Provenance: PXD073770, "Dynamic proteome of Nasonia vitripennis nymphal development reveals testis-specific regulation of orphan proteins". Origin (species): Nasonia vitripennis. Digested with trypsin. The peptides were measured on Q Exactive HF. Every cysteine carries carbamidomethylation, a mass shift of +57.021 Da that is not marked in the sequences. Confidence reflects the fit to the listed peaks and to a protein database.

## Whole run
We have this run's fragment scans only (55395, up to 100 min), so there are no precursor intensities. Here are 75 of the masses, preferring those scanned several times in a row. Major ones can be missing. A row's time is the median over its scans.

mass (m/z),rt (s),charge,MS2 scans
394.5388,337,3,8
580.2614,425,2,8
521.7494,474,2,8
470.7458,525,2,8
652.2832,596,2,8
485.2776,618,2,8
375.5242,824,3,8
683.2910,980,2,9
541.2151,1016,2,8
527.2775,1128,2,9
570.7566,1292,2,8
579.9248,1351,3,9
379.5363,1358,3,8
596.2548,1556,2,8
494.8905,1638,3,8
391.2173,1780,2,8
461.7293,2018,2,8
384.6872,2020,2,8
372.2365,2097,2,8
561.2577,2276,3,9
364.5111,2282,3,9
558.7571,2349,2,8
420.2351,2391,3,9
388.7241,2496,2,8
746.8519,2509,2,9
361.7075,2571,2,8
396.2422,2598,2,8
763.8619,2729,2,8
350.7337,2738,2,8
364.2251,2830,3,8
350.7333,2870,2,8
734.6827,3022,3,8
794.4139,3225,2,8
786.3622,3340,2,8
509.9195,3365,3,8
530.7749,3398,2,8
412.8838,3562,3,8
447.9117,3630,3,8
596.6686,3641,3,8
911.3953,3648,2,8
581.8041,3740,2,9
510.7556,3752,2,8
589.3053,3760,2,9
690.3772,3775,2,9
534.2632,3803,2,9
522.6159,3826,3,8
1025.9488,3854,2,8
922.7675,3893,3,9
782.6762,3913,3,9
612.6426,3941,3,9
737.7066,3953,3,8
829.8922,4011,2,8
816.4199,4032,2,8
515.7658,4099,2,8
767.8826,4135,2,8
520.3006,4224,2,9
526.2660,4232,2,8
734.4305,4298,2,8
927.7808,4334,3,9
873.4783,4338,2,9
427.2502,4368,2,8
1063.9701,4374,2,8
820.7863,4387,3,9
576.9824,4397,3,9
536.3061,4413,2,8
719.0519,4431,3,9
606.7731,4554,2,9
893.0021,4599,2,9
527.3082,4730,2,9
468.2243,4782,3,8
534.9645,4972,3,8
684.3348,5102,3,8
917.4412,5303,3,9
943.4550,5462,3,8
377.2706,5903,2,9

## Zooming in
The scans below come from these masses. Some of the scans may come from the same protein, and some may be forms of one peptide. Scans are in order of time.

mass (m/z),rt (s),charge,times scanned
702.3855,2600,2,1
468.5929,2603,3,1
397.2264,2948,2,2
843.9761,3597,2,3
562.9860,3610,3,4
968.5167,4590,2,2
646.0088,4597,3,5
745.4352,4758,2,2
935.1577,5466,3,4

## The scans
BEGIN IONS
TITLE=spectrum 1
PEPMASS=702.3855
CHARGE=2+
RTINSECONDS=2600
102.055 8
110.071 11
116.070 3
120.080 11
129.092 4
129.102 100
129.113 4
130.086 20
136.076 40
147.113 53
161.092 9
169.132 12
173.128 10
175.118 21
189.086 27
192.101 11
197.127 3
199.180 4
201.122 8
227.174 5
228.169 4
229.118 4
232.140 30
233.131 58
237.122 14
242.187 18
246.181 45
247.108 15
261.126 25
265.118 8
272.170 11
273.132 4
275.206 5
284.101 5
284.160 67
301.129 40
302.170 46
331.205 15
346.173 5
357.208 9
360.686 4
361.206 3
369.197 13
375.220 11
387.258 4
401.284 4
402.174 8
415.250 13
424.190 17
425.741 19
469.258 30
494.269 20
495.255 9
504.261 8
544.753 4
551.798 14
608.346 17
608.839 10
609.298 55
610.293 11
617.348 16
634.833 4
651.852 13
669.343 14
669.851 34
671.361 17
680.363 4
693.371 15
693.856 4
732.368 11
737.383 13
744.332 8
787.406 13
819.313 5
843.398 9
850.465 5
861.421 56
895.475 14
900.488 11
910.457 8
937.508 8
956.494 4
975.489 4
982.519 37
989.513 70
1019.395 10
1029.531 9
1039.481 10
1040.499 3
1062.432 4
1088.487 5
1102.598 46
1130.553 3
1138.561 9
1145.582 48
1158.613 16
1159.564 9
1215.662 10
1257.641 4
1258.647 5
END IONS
Best hit: TSILKEDIEEVK, probability 99%
From: RuvB-like helicase (A0A7M7QZV2)
Marked peaks: 129.102 is y(1)-H2O, 989.513 is y(8), 284.160 is b(3)-H2O, 861.421 is y(7), 147.113 is y(1), 302.170 is b(3), 1102.598 is y(9), 246.181 is y(2), 189.086 is b(2), 130.086 is y(1)-NH3, 608.346 is y(10)^2, 617.348 is y(5), 693.371 is precursor-H2O^2, 551.798 is y(9)^2, 651.852 is y(11)^2, 787.406 is b(7), 415.250 is b(4), 732.368 is y(6), 375.220 is y(3), 900.488 is b(8), 1215.662 is y(10), 1029.531 is b(9), 495.255 is y(8)^2, 843.398 is y(7)-H2O, 161.092 is a(2), 357.208 is y(3)-H2O, 504.261 is y(4), 102.055 is E immonium, 1258.647 is b(11) iso1, 693.856 is precursor-NH3^2, 1257.641 is b(11), 228.169 is y(2)-H2O, 387.258 is a(4)

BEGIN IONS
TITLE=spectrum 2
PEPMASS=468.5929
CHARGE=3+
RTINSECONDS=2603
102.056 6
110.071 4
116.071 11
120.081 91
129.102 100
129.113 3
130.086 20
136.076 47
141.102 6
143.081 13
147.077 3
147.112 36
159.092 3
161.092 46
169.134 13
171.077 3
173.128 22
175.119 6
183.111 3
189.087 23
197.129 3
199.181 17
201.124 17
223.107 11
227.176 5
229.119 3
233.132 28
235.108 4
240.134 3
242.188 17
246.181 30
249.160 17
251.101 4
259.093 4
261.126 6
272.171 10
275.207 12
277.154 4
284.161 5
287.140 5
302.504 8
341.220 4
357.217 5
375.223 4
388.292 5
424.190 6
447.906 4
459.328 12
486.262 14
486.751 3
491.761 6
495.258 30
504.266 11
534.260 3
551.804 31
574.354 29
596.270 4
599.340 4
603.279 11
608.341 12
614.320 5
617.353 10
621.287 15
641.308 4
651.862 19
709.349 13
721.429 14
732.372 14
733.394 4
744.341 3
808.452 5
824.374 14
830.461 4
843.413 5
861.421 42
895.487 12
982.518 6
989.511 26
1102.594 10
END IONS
Same neutral mass as scan 1, at another charge and at about the same time. Recurring here: that scan's y(6), y(7), y(8), y(8)^2, y(9), y(9)^2, y(10)^2 and y(11)^2.
Best hit: TSILKEDIEEVK, probability 99%
From: RuvB-like helicase (A0A7M7QZV2)
Marked peaks: 129.102 is y(1)-H2O, 161.092 is a(2), 861.421 is y(7), 147.112 is y(1), 551.804 is y(9)^2, 495.258 is y(8)^2, 246.181 is y(2), 989.511 is y(8), 189.087 is b(2), 130.086 is y(1)-NH3, 651.862 is y(11)^2, 732.372 is y(6), 486.262 is y(4)-H2O, 608.341 is y(10)^2, 504.266 is y(4), 1102.594 is y(9), 617.353 is y(5), 102.056 is E immonium, 284.161 is b(3)-H2O, 843.413 is y(7)-H2O, 357.217 is y(3)-H2O, 375.223 is y(3), 599.340 is y(5)-H2O, 171.077 is b(2)-H2O, 486.751 is y(8)-NH3^2
Probably co-isolated: M(ox)LYSSSFDALKK (3+, m/z 469.24): 261.126 is b(2), 275.207 is y(2), 388.292 is y(3), 424.190 is b(3), 459.328 is y(4), 574.354 is y(5), 808.452 is y(7), 895.487 is y(8), 982.518 is y(9)

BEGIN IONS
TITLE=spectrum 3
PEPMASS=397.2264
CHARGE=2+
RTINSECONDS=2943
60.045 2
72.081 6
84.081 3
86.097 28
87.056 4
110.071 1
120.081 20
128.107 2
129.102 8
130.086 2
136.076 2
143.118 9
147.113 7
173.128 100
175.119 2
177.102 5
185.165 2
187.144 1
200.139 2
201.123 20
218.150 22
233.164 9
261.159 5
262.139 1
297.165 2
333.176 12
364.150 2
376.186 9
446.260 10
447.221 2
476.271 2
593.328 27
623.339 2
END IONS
Best hit: SLFLDAK, probability 99%
From: RuvB-like helicase (A0A7M7QZV2)
Marked peaks: 173.128 is a(2), 86.097 is L/I immonium, 593.328 is y(5), 218.150 is y(2), 120.081 is F immonium, 201.123 is b(2), 333.176 is y(3), 446.260 is y(4), 376.186 is int FLD, 233.164 is int LF-CO, 129.102 is y(1)-H2O, 147.113 is y(1), 261.159 is int LF, 84.081 is K-NH3 immonium, 200.139 is y(2)-H2O, 60.045 is a(1), 130.086 is y(1)-NH3, 447.221 is int FLDA, 297.165 is y(5)^2

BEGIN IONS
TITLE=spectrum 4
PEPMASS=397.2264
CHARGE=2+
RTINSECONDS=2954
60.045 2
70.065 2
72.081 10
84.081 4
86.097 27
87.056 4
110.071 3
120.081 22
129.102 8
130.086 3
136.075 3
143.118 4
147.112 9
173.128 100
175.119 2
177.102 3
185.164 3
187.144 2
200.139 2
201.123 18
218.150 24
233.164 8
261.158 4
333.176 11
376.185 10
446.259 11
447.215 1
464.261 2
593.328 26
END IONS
Same precursor as scan 3 and at about the same time. Shared peaks include that scan's b(2), y(1), y(2), y(3), y(4) and y(5).
Best hit: SLFLDAK, probability 99%
From: RuvB-like helicase (A0A7M7QZV2)
Marked peaks: 173.128 is a(2), 86.097 is L/I immonium, 593.328 is y(5), 218.150 is y(2), 120.081 is F immonium, 201.123 is b(2), 333.176 is y(3), 446.259 is y(4), 376.185 is int FLD, 147.112 is y(1), 129.102 is y(1)-H2O, 233.164 is int LF-CO, 261.158 is int LF, 84.081 is K-NH3 immonium, 130.086 is y(1)-NH3, 200.139 is y(2)-H2O, 60.045 is a(1)

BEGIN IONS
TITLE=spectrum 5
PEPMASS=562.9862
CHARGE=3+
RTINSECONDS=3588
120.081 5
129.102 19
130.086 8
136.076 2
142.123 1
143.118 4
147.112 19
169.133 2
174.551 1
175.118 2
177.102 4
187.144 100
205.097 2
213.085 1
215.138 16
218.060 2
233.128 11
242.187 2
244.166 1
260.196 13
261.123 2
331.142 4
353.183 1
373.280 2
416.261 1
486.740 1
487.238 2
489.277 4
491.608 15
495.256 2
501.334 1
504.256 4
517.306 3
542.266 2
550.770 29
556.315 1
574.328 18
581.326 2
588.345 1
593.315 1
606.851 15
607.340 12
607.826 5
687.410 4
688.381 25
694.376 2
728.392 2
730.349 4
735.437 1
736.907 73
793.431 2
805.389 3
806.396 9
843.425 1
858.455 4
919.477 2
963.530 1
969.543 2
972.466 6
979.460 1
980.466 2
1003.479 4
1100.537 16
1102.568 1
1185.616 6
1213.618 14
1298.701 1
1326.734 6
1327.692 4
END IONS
Best hit: TLPYSRPEIEQIIK, probability 99%
From: RuvB-like helicase (A0A7M7QZV2)
Marked peaks: 187.144 is y(3)^2, 736.907 is y(12)^2, 688.381 is y(11)^2, 129.102 is y(1)-H2O, 147.112 is y(1), 215.138 is b(2), 606.851 is y(10)^2, 491.608 is y(12)^3, 260.196 is y(2), 233.128 is int PY-CO, 130.086 is y(1)-NH3, 504.256 is int PYSR, 730.349 is int PYSRPE, 261.123 is int PY, 136.076 is Y immonium, 373.280 is y(3), 728.392 is y(12)-NH3^2, 242.187 is y(2)-H2O, 501.334 is y(4)

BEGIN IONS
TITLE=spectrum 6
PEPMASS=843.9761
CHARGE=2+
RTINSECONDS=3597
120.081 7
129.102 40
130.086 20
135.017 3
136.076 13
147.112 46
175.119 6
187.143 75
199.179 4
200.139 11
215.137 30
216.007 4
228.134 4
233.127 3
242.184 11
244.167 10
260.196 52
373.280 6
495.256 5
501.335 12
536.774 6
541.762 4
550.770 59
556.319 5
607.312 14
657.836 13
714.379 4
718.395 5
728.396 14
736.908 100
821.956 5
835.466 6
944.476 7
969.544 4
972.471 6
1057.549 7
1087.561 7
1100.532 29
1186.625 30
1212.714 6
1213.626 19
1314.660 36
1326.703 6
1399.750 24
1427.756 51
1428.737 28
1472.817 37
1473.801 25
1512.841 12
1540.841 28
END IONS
Same neutral mass as scan 5, at another charge and at about the same time. Shared peaks include that scan's b(2), y(1), y(2), y(3), y(4) and y(12)^2.
Best hit: TLPYSRPEIEQIIK, probability 99%
From: RuvB-like helicase (A0A7M7QZV2)
Marked peaks: 736.908 is y(12)^2, 187.143 is a(2), 260.196 is y(2), 1427.756 is b(12), 147.112 is y(1), 129.102 is y(1)-H2O, 1472.817 is y(12), 1314.660 is b(11), 215.137 is b(2), 1186.625 is b(10), 1540.841 is b(13), 1399.750 is a(12), 130.086 is y(1)-NH3, 728.396 is y(12)-NH3^2, 136.076 is Y immonium, 657.836 is b(11)^2, 501.335 is y(4), 1512.841 is a(13), 242.184 is y(2)-H2O, 944.476 is b(8), 1057.549 is b(9), 1212.714 is y(10), 835.466 is precursor-NH3^2, 373.280 is y(3), 718.395 is b(6), 714.379 is b(12)^2, 969.544 is y(8)

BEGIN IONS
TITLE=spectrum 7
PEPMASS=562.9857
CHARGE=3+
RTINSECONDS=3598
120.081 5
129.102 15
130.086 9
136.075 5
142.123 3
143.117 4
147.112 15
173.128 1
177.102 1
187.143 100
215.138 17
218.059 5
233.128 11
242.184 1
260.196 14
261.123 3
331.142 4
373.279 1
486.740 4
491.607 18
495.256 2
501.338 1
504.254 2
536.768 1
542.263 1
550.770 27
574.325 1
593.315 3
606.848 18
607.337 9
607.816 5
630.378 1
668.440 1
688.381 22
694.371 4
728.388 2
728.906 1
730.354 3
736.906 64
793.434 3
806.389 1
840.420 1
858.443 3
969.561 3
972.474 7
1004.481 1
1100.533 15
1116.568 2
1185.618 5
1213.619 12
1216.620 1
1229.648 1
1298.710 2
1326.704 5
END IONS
The same precursor as scan 5 and at about the same time. Shared peaks include that scan's y(2), y(3), y(3)^2, y(4), y(10)^2, y(11)^2, y(12)^2 and y(12)^3.
Best hit: TLPYSRPEIEQIIK, probability 99%
From: RuvB-like helicase (A0A7M7QZV2)
Marked peaks: 187.143 is y(3)^2, 736.906 is y(12)^2, 688.381 is y(11)^2, 491.607 is y(12)^3, 606.848 is y(10)^2, 215.138 is b(2), 147.112 is y(1), 129.102 is y(1)-H2O, 260.196 is y(2), 233.128 is int PY-CO, 130.086 is y(1)-NH3, 136.075 is Y immonium, 969.561 is y(8), 730.354 is int PYSRPE, 261.123 is int PY, 728.388 is y(12)-NH3^2, 504.254 is int PYSR, 501.338 is y(4), 630.378 is y(5), 242.184 is y(2)-H2O, 373.279 is y(3)

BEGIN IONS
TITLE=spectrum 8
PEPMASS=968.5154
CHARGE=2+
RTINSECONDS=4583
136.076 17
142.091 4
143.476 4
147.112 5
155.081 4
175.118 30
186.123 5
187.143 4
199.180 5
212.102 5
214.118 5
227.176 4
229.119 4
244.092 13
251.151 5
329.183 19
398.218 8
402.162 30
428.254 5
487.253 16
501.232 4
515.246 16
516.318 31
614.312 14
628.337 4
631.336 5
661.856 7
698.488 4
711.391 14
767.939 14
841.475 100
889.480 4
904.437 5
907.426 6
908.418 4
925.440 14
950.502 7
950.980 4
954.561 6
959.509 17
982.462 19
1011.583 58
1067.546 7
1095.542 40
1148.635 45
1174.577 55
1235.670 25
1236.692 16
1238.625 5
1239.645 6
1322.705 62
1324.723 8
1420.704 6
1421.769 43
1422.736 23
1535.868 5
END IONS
Best hit: GTQDIVSSHGIPLDLLDR, probability 99%
From: RuvB-like helicase (A0A7M7QZV2)
Marked peaks: 841.475 is y(7), 1322.705 is y(12), 1011.583 is y(9), 1174.577 is b(12)-H2O, 1148.635 is y(10), 1421.769 is y(13), 1095.542 is b(11), 516.318 is y(4), 402.162 is b(4), 175.118 is y(1), 1235.670 is y(11), 982.462 is b(10), 959.509 is precursor-H2O^2, 515.246 is b(5), 487.253 is a(5), 711.391 is y(13)^2, 614.312 is b(6), 925.440 is b(9), 767.939 is y(14)^2, 244.092 is int QD, 1067.546 is a(11), 661.856 is y(12)^2, 954.561 is y(8), 1420.704 is b(14), 907.426 is b(9)-H2O, 199.180 is int LL-CO, 631.336 is y(5), 227.176 is int LL, 908.418 is b(9)-NH3, 229.119 is int DI, 889.480 is y(16)^2

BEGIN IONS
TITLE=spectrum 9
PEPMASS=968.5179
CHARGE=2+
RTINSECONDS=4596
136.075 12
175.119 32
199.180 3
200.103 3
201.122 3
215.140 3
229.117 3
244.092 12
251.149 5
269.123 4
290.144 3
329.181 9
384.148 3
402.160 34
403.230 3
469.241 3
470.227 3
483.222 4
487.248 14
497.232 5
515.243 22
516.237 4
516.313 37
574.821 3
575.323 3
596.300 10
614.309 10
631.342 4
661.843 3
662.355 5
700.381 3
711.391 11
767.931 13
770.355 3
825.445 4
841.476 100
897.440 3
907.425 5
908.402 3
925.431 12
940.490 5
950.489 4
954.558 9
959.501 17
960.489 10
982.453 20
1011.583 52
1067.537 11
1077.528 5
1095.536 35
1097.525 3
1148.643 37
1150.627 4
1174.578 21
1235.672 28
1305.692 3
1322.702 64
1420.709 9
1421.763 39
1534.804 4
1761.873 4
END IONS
The same precursor as scan 8 and at about the same time. Shared peaks include that scan's y(8), y(9), y(10), y(11), y(12), y(13), y(13)^2 and y(14)^2.
Best hit: GTQDIVSSHGIPLDLLDR, probability 90%
From: RuvB-like helicase (A0A7M7QZV2)
Marked peaks: 841.476 is y(7), 1322.702 is y(12), 1011.583 is y(9), 1421.763 is y(13), 516.313 is y(4), 1148.643 is y(10), 1095.536 is b(11), 402.160 is b(4), 175.119 is y(1), 1235.672 is y(11), 515.243 is b(5), 1174.578 is b(12)-H2O, 982.453 is b(10), 959.501 is precursor-H2O^2, 487.248 is a(5), 767.931 is y(14)^2, 925.431 is b(9), 244.092 is int QD, 711.391 is y(13)^2, 614.309 is b(6), 596.300 is b(6)-H2O, 954.558 is y(8), 1420.709 is b(14), 497.232 is b(5)-H2O, 907.425 is b(9)-H2O, 1077.528 is b(11)-H2O, 269.123 is b(3)-H2O, 631.342 is y(5), 825.445 is y(15)^2, 1761.873 is b(17), 483.222 is b(10)-NH3^2, 290.144 is y(2), 1305.692 is b(13), 575.323 is y(10)^2 iso1, 403.230 is y(3), 897.440 is a(9), 229.117 is int DI, 770.355 is b(8)-H2O, 574.821 is y(10)^2, 384.148 is b(4)-H2O, 908.402 is b(9)-NH3, 201.122 is int DI-CO

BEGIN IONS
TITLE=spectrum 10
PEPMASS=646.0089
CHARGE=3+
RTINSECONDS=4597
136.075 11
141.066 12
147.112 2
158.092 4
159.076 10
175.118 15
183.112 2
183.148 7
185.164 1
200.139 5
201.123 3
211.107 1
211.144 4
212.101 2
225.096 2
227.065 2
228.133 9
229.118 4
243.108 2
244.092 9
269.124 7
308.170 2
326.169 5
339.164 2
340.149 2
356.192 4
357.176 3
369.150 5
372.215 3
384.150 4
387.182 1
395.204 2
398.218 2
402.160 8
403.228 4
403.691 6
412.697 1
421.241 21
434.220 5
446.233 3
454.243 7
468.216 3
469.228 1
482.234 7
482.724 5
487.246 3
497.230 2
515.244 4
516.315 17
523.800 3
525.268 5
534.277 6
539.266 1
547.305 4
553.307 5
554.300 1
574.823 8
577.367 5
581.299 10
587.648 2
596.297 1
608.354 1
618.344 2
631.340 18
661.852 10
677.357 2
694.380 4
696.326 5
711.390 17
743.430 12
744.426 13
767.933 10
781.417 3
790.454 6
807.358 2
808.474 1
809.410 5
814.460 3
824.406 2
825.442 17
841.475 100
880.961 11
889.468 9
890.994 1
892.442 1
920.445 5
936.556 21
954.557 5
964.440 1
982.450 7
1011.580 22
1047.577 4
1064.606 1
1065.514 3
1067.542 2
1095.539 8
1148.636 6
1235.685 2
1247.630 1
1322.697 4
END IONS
Same neutral mass as scan 8, at another charge and at about the same time. Shared peaks include that scan's y(9), y(10), y(11), y(12), y(12)^2, y(13)^2, y(14)^2 and y(16)^2.
Best hit: GTQDIVSSHGIPLDLLDR, probability 99%
From: RuvB-like helicase (A0A7M7QZV2)
Marked peaks: 841.475 is y(7), 1011.580 is y(9), 421.241 is y(7)^2, 936.556 is y(8)-H2O, 631.340 is y(5), 711.390 is y(13)^2, 516.315 is y(4), 825.442 is y(15)^2, 175.118 is y(1), 744.426 is y(6), 141.066 is b(2)-H2O, 880.961 is y(16)-NH3^2, 767.933 is y(14)^2, 159.076 is b(2), 661.852 is y(12)^2, 244.092 is int QD, 889.468 is y(16)^2, 574.823 is y(10)^2, 1095.539 is b(11), 402.160 is b(4), 183.148 is int IP-CO, 269.124 is b(3)-H2O, 982.450 is b(10), 1148.636 is y(10), 326.169 is int PLD, 482.724 is b(10)-H2O^2, 369.150 is int SSHG, 954.557 is y(8), 1322.697 is y(12), 403.228 is y(3), 211.144 is int IP, 158.092 is y(1)-NH3, 229.118 is int DI, 384.150 is b(4)-H2O, 515.244 is b(5), 357.176 is int QDI, 201.123 is int DI-CO, 487.246 is a(5), 1067.542 is a(11), 308.170 is int HGI, 1235.685 is y(11), 225.096 is int SH, 497.230 is b(5)-H2O, 395.204 is int SHGI, 618.344 is y(11)^2, 539.266 is b(11)-H2O^2, 596.297 is b(6)-H2O, 964.440 is b(10)-H2O

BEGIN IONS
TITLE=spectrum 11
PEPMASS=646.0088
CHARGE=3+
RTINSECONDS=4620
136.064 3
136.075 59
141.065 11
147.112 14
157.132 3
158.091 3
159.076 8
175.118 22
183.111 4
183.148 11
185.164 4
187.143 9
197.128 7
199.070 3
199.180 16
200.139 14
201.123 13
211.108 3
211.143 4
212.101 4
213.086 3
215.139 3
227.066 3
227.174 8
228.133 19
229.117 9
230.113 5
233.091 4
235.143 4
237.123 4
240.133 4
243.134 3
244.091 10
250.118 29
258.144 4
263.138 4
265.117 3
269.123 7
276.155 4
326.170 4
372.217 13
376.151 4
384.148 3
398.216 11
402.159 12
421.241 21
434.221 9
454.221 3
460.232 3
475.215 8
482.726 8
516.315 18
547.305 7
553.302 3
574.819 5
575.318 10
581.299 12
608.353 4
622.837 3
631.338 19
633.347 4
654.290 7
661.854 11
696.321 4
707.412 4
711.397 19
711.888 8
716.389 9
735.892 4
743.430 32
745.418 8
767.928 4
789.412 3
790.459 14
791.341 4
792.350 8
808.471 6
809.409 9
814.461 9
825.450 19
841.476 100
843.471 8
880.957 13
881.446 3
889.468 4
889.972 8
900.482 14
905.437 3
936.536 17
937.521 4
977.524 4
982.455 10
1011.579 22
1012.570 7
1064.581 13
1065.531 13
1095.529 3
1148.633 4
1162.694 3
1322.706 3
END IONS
The same precursor as scan 10 and at about the same time. The peaks in common include scan 10's y(10), y(10)^2, y(12), y(12)^2, y(13)^2, y(14)^2, y(15)^2 and y(16)^2.
Best hit: GTQDIVSSHGIPLDLLDR, probability 99%
From: RuvB-like helicase (A0A7M7QZV2)
Marked peaks: 841.476 is y(7), 1011.579 is y(9), 175.118 is y(1), 421.241 is y(7)^2, 825.450 is y(15)^2, 711.397 is y(13)^2, 631.338 is y(5), 516.315 is y(4), 936.536 is y(8)-H2O, 880.957 is y(16)-NH3^2, 402.159 is b(4), 141.065 is b(2)-H2O, 661.854 is y(12)^2, 982.455 is b(10), 482.726 is b(10)-H2O^2, 159.076 is b(2), 269.123 is b(3)-H2O, 574.819 is y(10)^2, 767.928 is y(14)^2, 326.170 is int PLD, 1148.633 is y(10), 889.468 is y(16)^2, 937.521 is y(8)-NH3, 384.148 is b(4)-H2O, 1322.706 is y(12), 1095.529 is b(11), 881.446 is b(17)^2, 158.091 is y(1)-NH3, 454.221 is b(9)-H2O^2

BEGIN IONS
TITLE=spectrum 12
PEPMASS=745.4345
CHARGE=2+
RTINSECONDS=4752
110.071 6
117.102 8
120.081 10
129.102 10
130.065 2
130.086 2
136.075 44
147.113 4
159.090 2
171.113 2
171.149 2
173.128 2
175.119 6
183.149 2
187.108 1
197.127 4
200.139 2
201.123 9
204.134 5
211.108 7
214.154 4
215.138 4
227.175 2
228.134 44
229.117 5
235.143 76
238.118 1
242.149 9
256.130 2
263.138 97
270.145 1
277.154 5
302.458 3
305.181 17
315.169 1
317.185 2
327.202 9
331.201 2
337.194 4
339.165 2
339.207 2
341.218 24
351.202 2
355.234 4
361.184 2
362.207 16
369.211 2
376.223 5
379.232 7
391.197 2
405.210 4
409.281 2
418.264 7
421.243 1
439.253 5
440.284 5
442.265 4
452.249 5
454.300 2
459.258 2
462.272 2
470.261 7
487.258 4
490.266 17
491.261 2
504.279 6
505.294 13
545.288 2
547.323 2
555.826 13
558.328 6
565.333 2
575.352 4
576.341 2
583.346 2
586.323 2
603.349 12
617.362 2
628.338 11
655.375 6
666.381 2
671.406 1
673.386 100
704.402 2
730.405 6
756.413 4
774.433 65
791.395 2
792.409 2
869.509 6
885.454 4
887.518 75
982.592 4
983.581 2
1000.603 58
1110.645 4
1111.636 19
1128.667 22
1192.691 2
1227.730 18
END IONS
Best hit: YVVQLLTPASLTGK, probability 99%
From: RuvB-like helicase (A0A7M7QZV2)
Marked peaks: 673.386 is y(7), 263.138 is b(2), 235.143 is a(2), 887.518 is y(9), 774.433 is y(8), 1000.603 is y(10), 228.134 is int VQ, 136.075 is Y immonium, 341.218 is int VQL, 1128.667 is y(11), 1111.636 is y(11)-NH3, 1227.730 is y(12), 305.181 is y(3), 490.266 is b(4), 362.207 is b(3), 505.294 is y(5), 555.826 is y(11)-H2O^2, 603.349 is b(5), 129.102 is y(1)-H2O, 327.202 is int VVQ, 201.123 is int SL, 242.149 is int QL, 418.264 is y(4), 470.261 is int PASLT, 655.375 is y(7)-H2O, 869.509 is y(9)-H2O, 558.328 is y(6)-H2O, 440.284 is int VVQL, 204.134 is y(2), 214.154 is int QL-CO, 982.592 is y(10)-H2O, 1110.645 is y(11)-H2O, 575.352 is a(5), 215.138 is int LT, 147.113 is y(1), 355.234 is int QLL, 337.194 is y(7)^2, 197.127 is int LT-H2O, 454.300 is int VQLL, 369.211 is int PASL, 130.086 is y(1)-NH3, 173.128 is int SL-CO, 462.272 is a(4), 227.175 is int LL, 256.130 is int PAS, 586.323 is b(5)-NH3, 200.139 is int VQ-CO, 983.581 is y(10)-NH3, 270.145 is int TPA, 238.118 is int PAS-H2O, 187.108 is y(2)-NH3

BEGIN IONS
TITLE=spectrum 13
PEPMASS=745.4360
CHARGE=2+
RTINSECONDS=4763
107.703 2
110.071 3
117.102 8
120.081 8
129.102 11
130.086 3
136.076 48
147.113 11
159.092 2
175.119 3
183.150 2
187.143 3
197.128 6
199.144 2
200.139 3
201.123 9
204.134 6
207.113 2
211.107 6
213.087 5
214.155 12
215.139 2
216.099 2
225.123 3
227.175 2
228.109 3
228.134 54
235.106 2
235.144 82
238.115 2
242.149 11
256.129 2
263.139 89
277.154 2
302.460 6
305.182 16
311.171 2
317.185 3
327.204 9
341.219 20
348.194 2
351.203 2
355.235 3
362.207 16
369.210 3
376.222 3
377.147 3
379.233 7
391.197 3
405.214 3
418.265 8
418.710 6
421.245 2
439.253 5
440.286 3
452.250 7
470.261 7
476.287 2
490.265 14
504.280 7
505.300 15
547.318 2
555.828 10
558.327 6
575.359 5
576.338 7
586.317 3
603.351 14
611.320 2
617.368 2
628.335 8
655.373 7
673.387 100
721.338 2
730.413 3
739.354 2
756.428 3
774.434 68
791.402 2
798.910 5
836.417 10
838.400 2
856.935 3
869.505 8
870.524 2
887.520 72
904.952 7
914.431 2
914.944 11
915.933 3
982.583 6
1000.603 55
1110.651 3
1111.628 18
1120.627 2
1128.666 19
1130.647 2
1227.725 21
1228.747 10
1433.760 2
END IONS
Same precursor as scan 12 and at about the same time. Shared peaks include scan 12's y(4), y(5), y(7), y(8), y(9), y(10), y(11) and y(12).
Best hit: YVVQLLTPASLTGK, probability 99%
From: RuvB-like helicase (A0A7M7QZV2)
Marked peaks: 673.387 is y(7), 263.139 is b(2), 235.144 is a(2), 887.520 is y(9), 774.434 is y(8), 1000.603 is y(10), 228.134 is int VQ, 136.076 is Y immonium, 1227.725 is y(12), 341.219 is int VQL, 1128.666 is y(11), 1111.628 is y(11)-NH3, 362.207 is b(3), 305.182 is y(3), 505.300 is y(5), 603.351 is b(5), 490.265 is b(4), 214.155 is int QL-CO, 147.113 is y(1), 242.149 is int QL, 129.102 is y(1)-H2O, 555.828 is y(11)-H2O^2, 327.204 is int VVQ, 201.123 is int SL, 418.265 is y(4), 869.505 is y(9)-H2O, 470.261 is int PASLT, 576.338 is y(6), 655.373 is y(7)-H2O, 197.128 is int LT-H2O, 982.583 is y(10)-H2O, 558.327 is y(6)-H2O, 204.134 is y(2), 575.359 is a(5), 369.210 is int PASL, 586.317 is b(5)-NH3, 756.428 is y(8)-H2O, 200.139 is int VQ-CO, 355.235 is int QLL, 440.286 is int VVQL, 1110.651 is y(11)-H2O, 130.086 is y(1)-NH3, 187.143 is int LT-CO, 199.144 is int VV, 227.175 is int LL, 215.139 is int LT, 256.129 is int PAS

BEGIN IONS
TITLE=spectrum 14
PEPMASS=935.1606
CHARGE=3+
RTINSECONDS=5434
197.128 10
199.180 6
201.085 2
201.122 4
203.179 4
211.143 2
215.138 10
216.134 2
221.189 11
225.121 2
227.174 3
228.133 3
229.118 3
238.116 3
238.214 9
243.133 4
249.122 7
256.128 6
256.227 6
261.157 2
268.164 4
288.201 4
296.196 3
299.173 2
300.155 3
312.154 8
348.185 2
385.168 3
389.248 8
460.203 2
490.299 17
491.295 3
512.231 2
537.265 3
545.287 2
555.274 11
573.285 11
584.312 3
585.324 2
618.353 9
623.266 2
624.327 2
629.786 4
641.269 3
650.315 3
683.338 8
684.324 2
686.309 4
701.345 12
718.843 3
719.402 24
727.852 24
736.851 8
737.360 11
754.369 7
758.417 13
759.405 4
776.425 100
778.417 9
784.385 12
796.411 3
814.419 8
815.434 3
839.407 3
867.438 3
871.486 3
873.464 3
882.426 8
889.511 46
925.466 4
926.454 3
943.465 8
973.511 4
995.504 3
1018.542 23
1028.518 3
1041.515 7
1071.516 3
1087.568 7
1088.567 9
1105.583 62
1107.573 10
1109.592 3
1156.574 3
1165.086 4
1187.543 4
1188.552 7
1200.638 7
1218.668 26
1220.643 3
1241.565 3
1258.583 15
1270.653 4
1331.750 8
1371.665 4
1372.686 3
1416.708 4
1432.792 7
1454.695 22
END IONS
Best hit: ATTEGLQLEDEALTLLSELGTQTTLR, probability 99%
From: RuvB-like helicase (A0A7M7QZV2)
Marked peaks: 776.425 is y(7), 1105.583 is y(10), 889.511 is y(8), 1218.668 is y(11), 719.402 is y(6), 1018.542 is y(9), 1454.695 is b(14)-H2O, 490.299 is y(4), 1258.583 is b(12), 758.417 is y(7)-H2O, 701.345 is b(7), 555.274 is b(6)-H2O, 573.285 is b(6), 1107.573 is y(20)-NH3^2, 215.138 is int LT, 197.128 is int LT-H2O, 618.353 is y(5), 1088.567 is y(10)-NH3, 389.248 is y(3), 814.419 is b(8), 1331.750 is y(12), 943.465 is b(9), 683.338 is b(7)-H2O, 1200.638 is y(11)-H2O, 1087.568 is y(10)-H2O, 1432.792 is y(13), 199.180 is int LL-CO, 256.128 is b(3)-H2O, 1371.665 is b(13), 288.201 is y(2), 201.122 is int LS, 1187.543 is b(11), 925.466 is b(9)-H2O, 759.405 is y(7)-NH3, 243.133 is int LE, 1241.565 is b(12)-NH3, 995.504 is y(18)^2, 227.174 is int LL, 926.454 is b(9)-NH3, 871.486 is y(8)-H2O, 796.411 is b(8)-H2O, 385.168 is b(4)-H2O, 300.155 is int EGL, 201.085 is int EA, 225.121 is int LE-H2O, 684.324 is b(7)-NH3, 299.173 is int GLQ, 460.203 is b(5)

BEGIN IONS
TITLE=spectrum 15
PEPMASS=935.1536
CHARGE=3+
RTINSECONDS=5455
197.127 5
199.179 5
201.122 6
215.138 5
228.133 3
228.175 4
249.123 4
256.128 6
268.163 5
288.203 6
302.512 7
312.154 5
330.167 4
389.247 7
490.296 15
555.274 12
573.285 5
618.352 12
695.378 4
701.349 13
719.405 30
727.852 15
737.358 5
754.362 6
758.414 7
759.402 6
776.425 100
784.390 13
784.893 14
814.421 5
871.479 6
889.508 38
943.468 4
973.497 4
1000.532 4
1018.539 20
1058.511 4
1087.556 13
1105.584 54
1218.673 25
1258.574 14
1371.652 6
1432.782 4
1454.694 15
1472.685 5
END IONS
Same precursor as scan 14 and at about the same time. The peaks in common include that scan's y(5), y(6), y(7), y(8), y(9), y(10), y(11) and y(13).
Best hit: ATTEGLQLEDEALTLLSELGTQTTLR, probability 99%
From: RuvB-like helicase (A0A7M7QZV2)
Marked peaks: 776.425 is y(7), 1105.584 is y(10), 889.508 is y(8), 719.405 is y(6), 1218.673 is y(11), 1018.539 is y(9), 490.296 is y(4), 1454.694 is b(14)-H2O, 1258.574 is b(12), 701.349 is b(7), 1087.556 is y(10)-H2O, 618.352 is y(5), 555.274 is b(6)-H2O, 389.247 is y(3), 758.414 is y(7)-H2O, 256.128 is b(3)-H2O, 288.203 is y(2), 1371.652 is b(13), 759.402 is y(7)-NH3, 201.122 is int LS, 573.285 is b(6), 197.127 is int LT-H2O, 1472.685 is b(14), 814.421 is b(8), 215.138 is int LT, 312.154 is int LSE-H2O, 1432.782 is y(13), 1058.511 is b(10), 1000.532 is y(9)-H2O, 943.468 is b(9), 330.167 is int LSE

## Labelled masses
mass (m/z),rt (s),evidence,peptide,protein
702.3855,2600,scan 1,TSILKEDIEEVK,RuvB-like helicase (A0A7M7QZV2)
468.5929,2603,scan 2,TSILKEDIEEVK,RuvB-like helicase (A0A7M7QZV2)
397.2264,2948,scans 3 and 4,SLFLDAK,RuvB-like helicase (A0A7M7QZV2)
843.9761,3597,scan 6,TLPYSRPEIEQIIK,RuvB-like helicase (A0A7M7QZV2)
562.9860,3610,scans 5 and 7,TLPYSRPEIEQIIK,RuvB-like helicase (A0A7M7QZV2)
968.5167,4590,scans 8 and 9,GTQDIVSSHGIPLDLLDR,RuvB-like helicase (A0A7M7QZV2)
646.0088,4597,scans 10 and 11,GTQDIVSSHGIPLDLLDR,RuvB-like helicase (A0A7M7QZV2)
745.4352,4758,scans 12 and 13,YVVQLLTPASLTGK,RuvB-like helicase (A0A7M7QZV2)
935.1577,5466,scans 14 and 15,ATTEGLQLEDEALTLLSELGTQTTLR,RuvB-like helicase (A0A7M7QZV2)

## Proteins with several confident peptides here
- Scans 1, 2, 3, 4, 5, 6, 7, 8, 9, 10, 11, 12, 13, 14 and 15: 6 peptides of RuvB-like helicase (A0A7M7QZV2). These scans cover residues 340-357, 363-376, 379-418 and 423-441 of its 456 residues.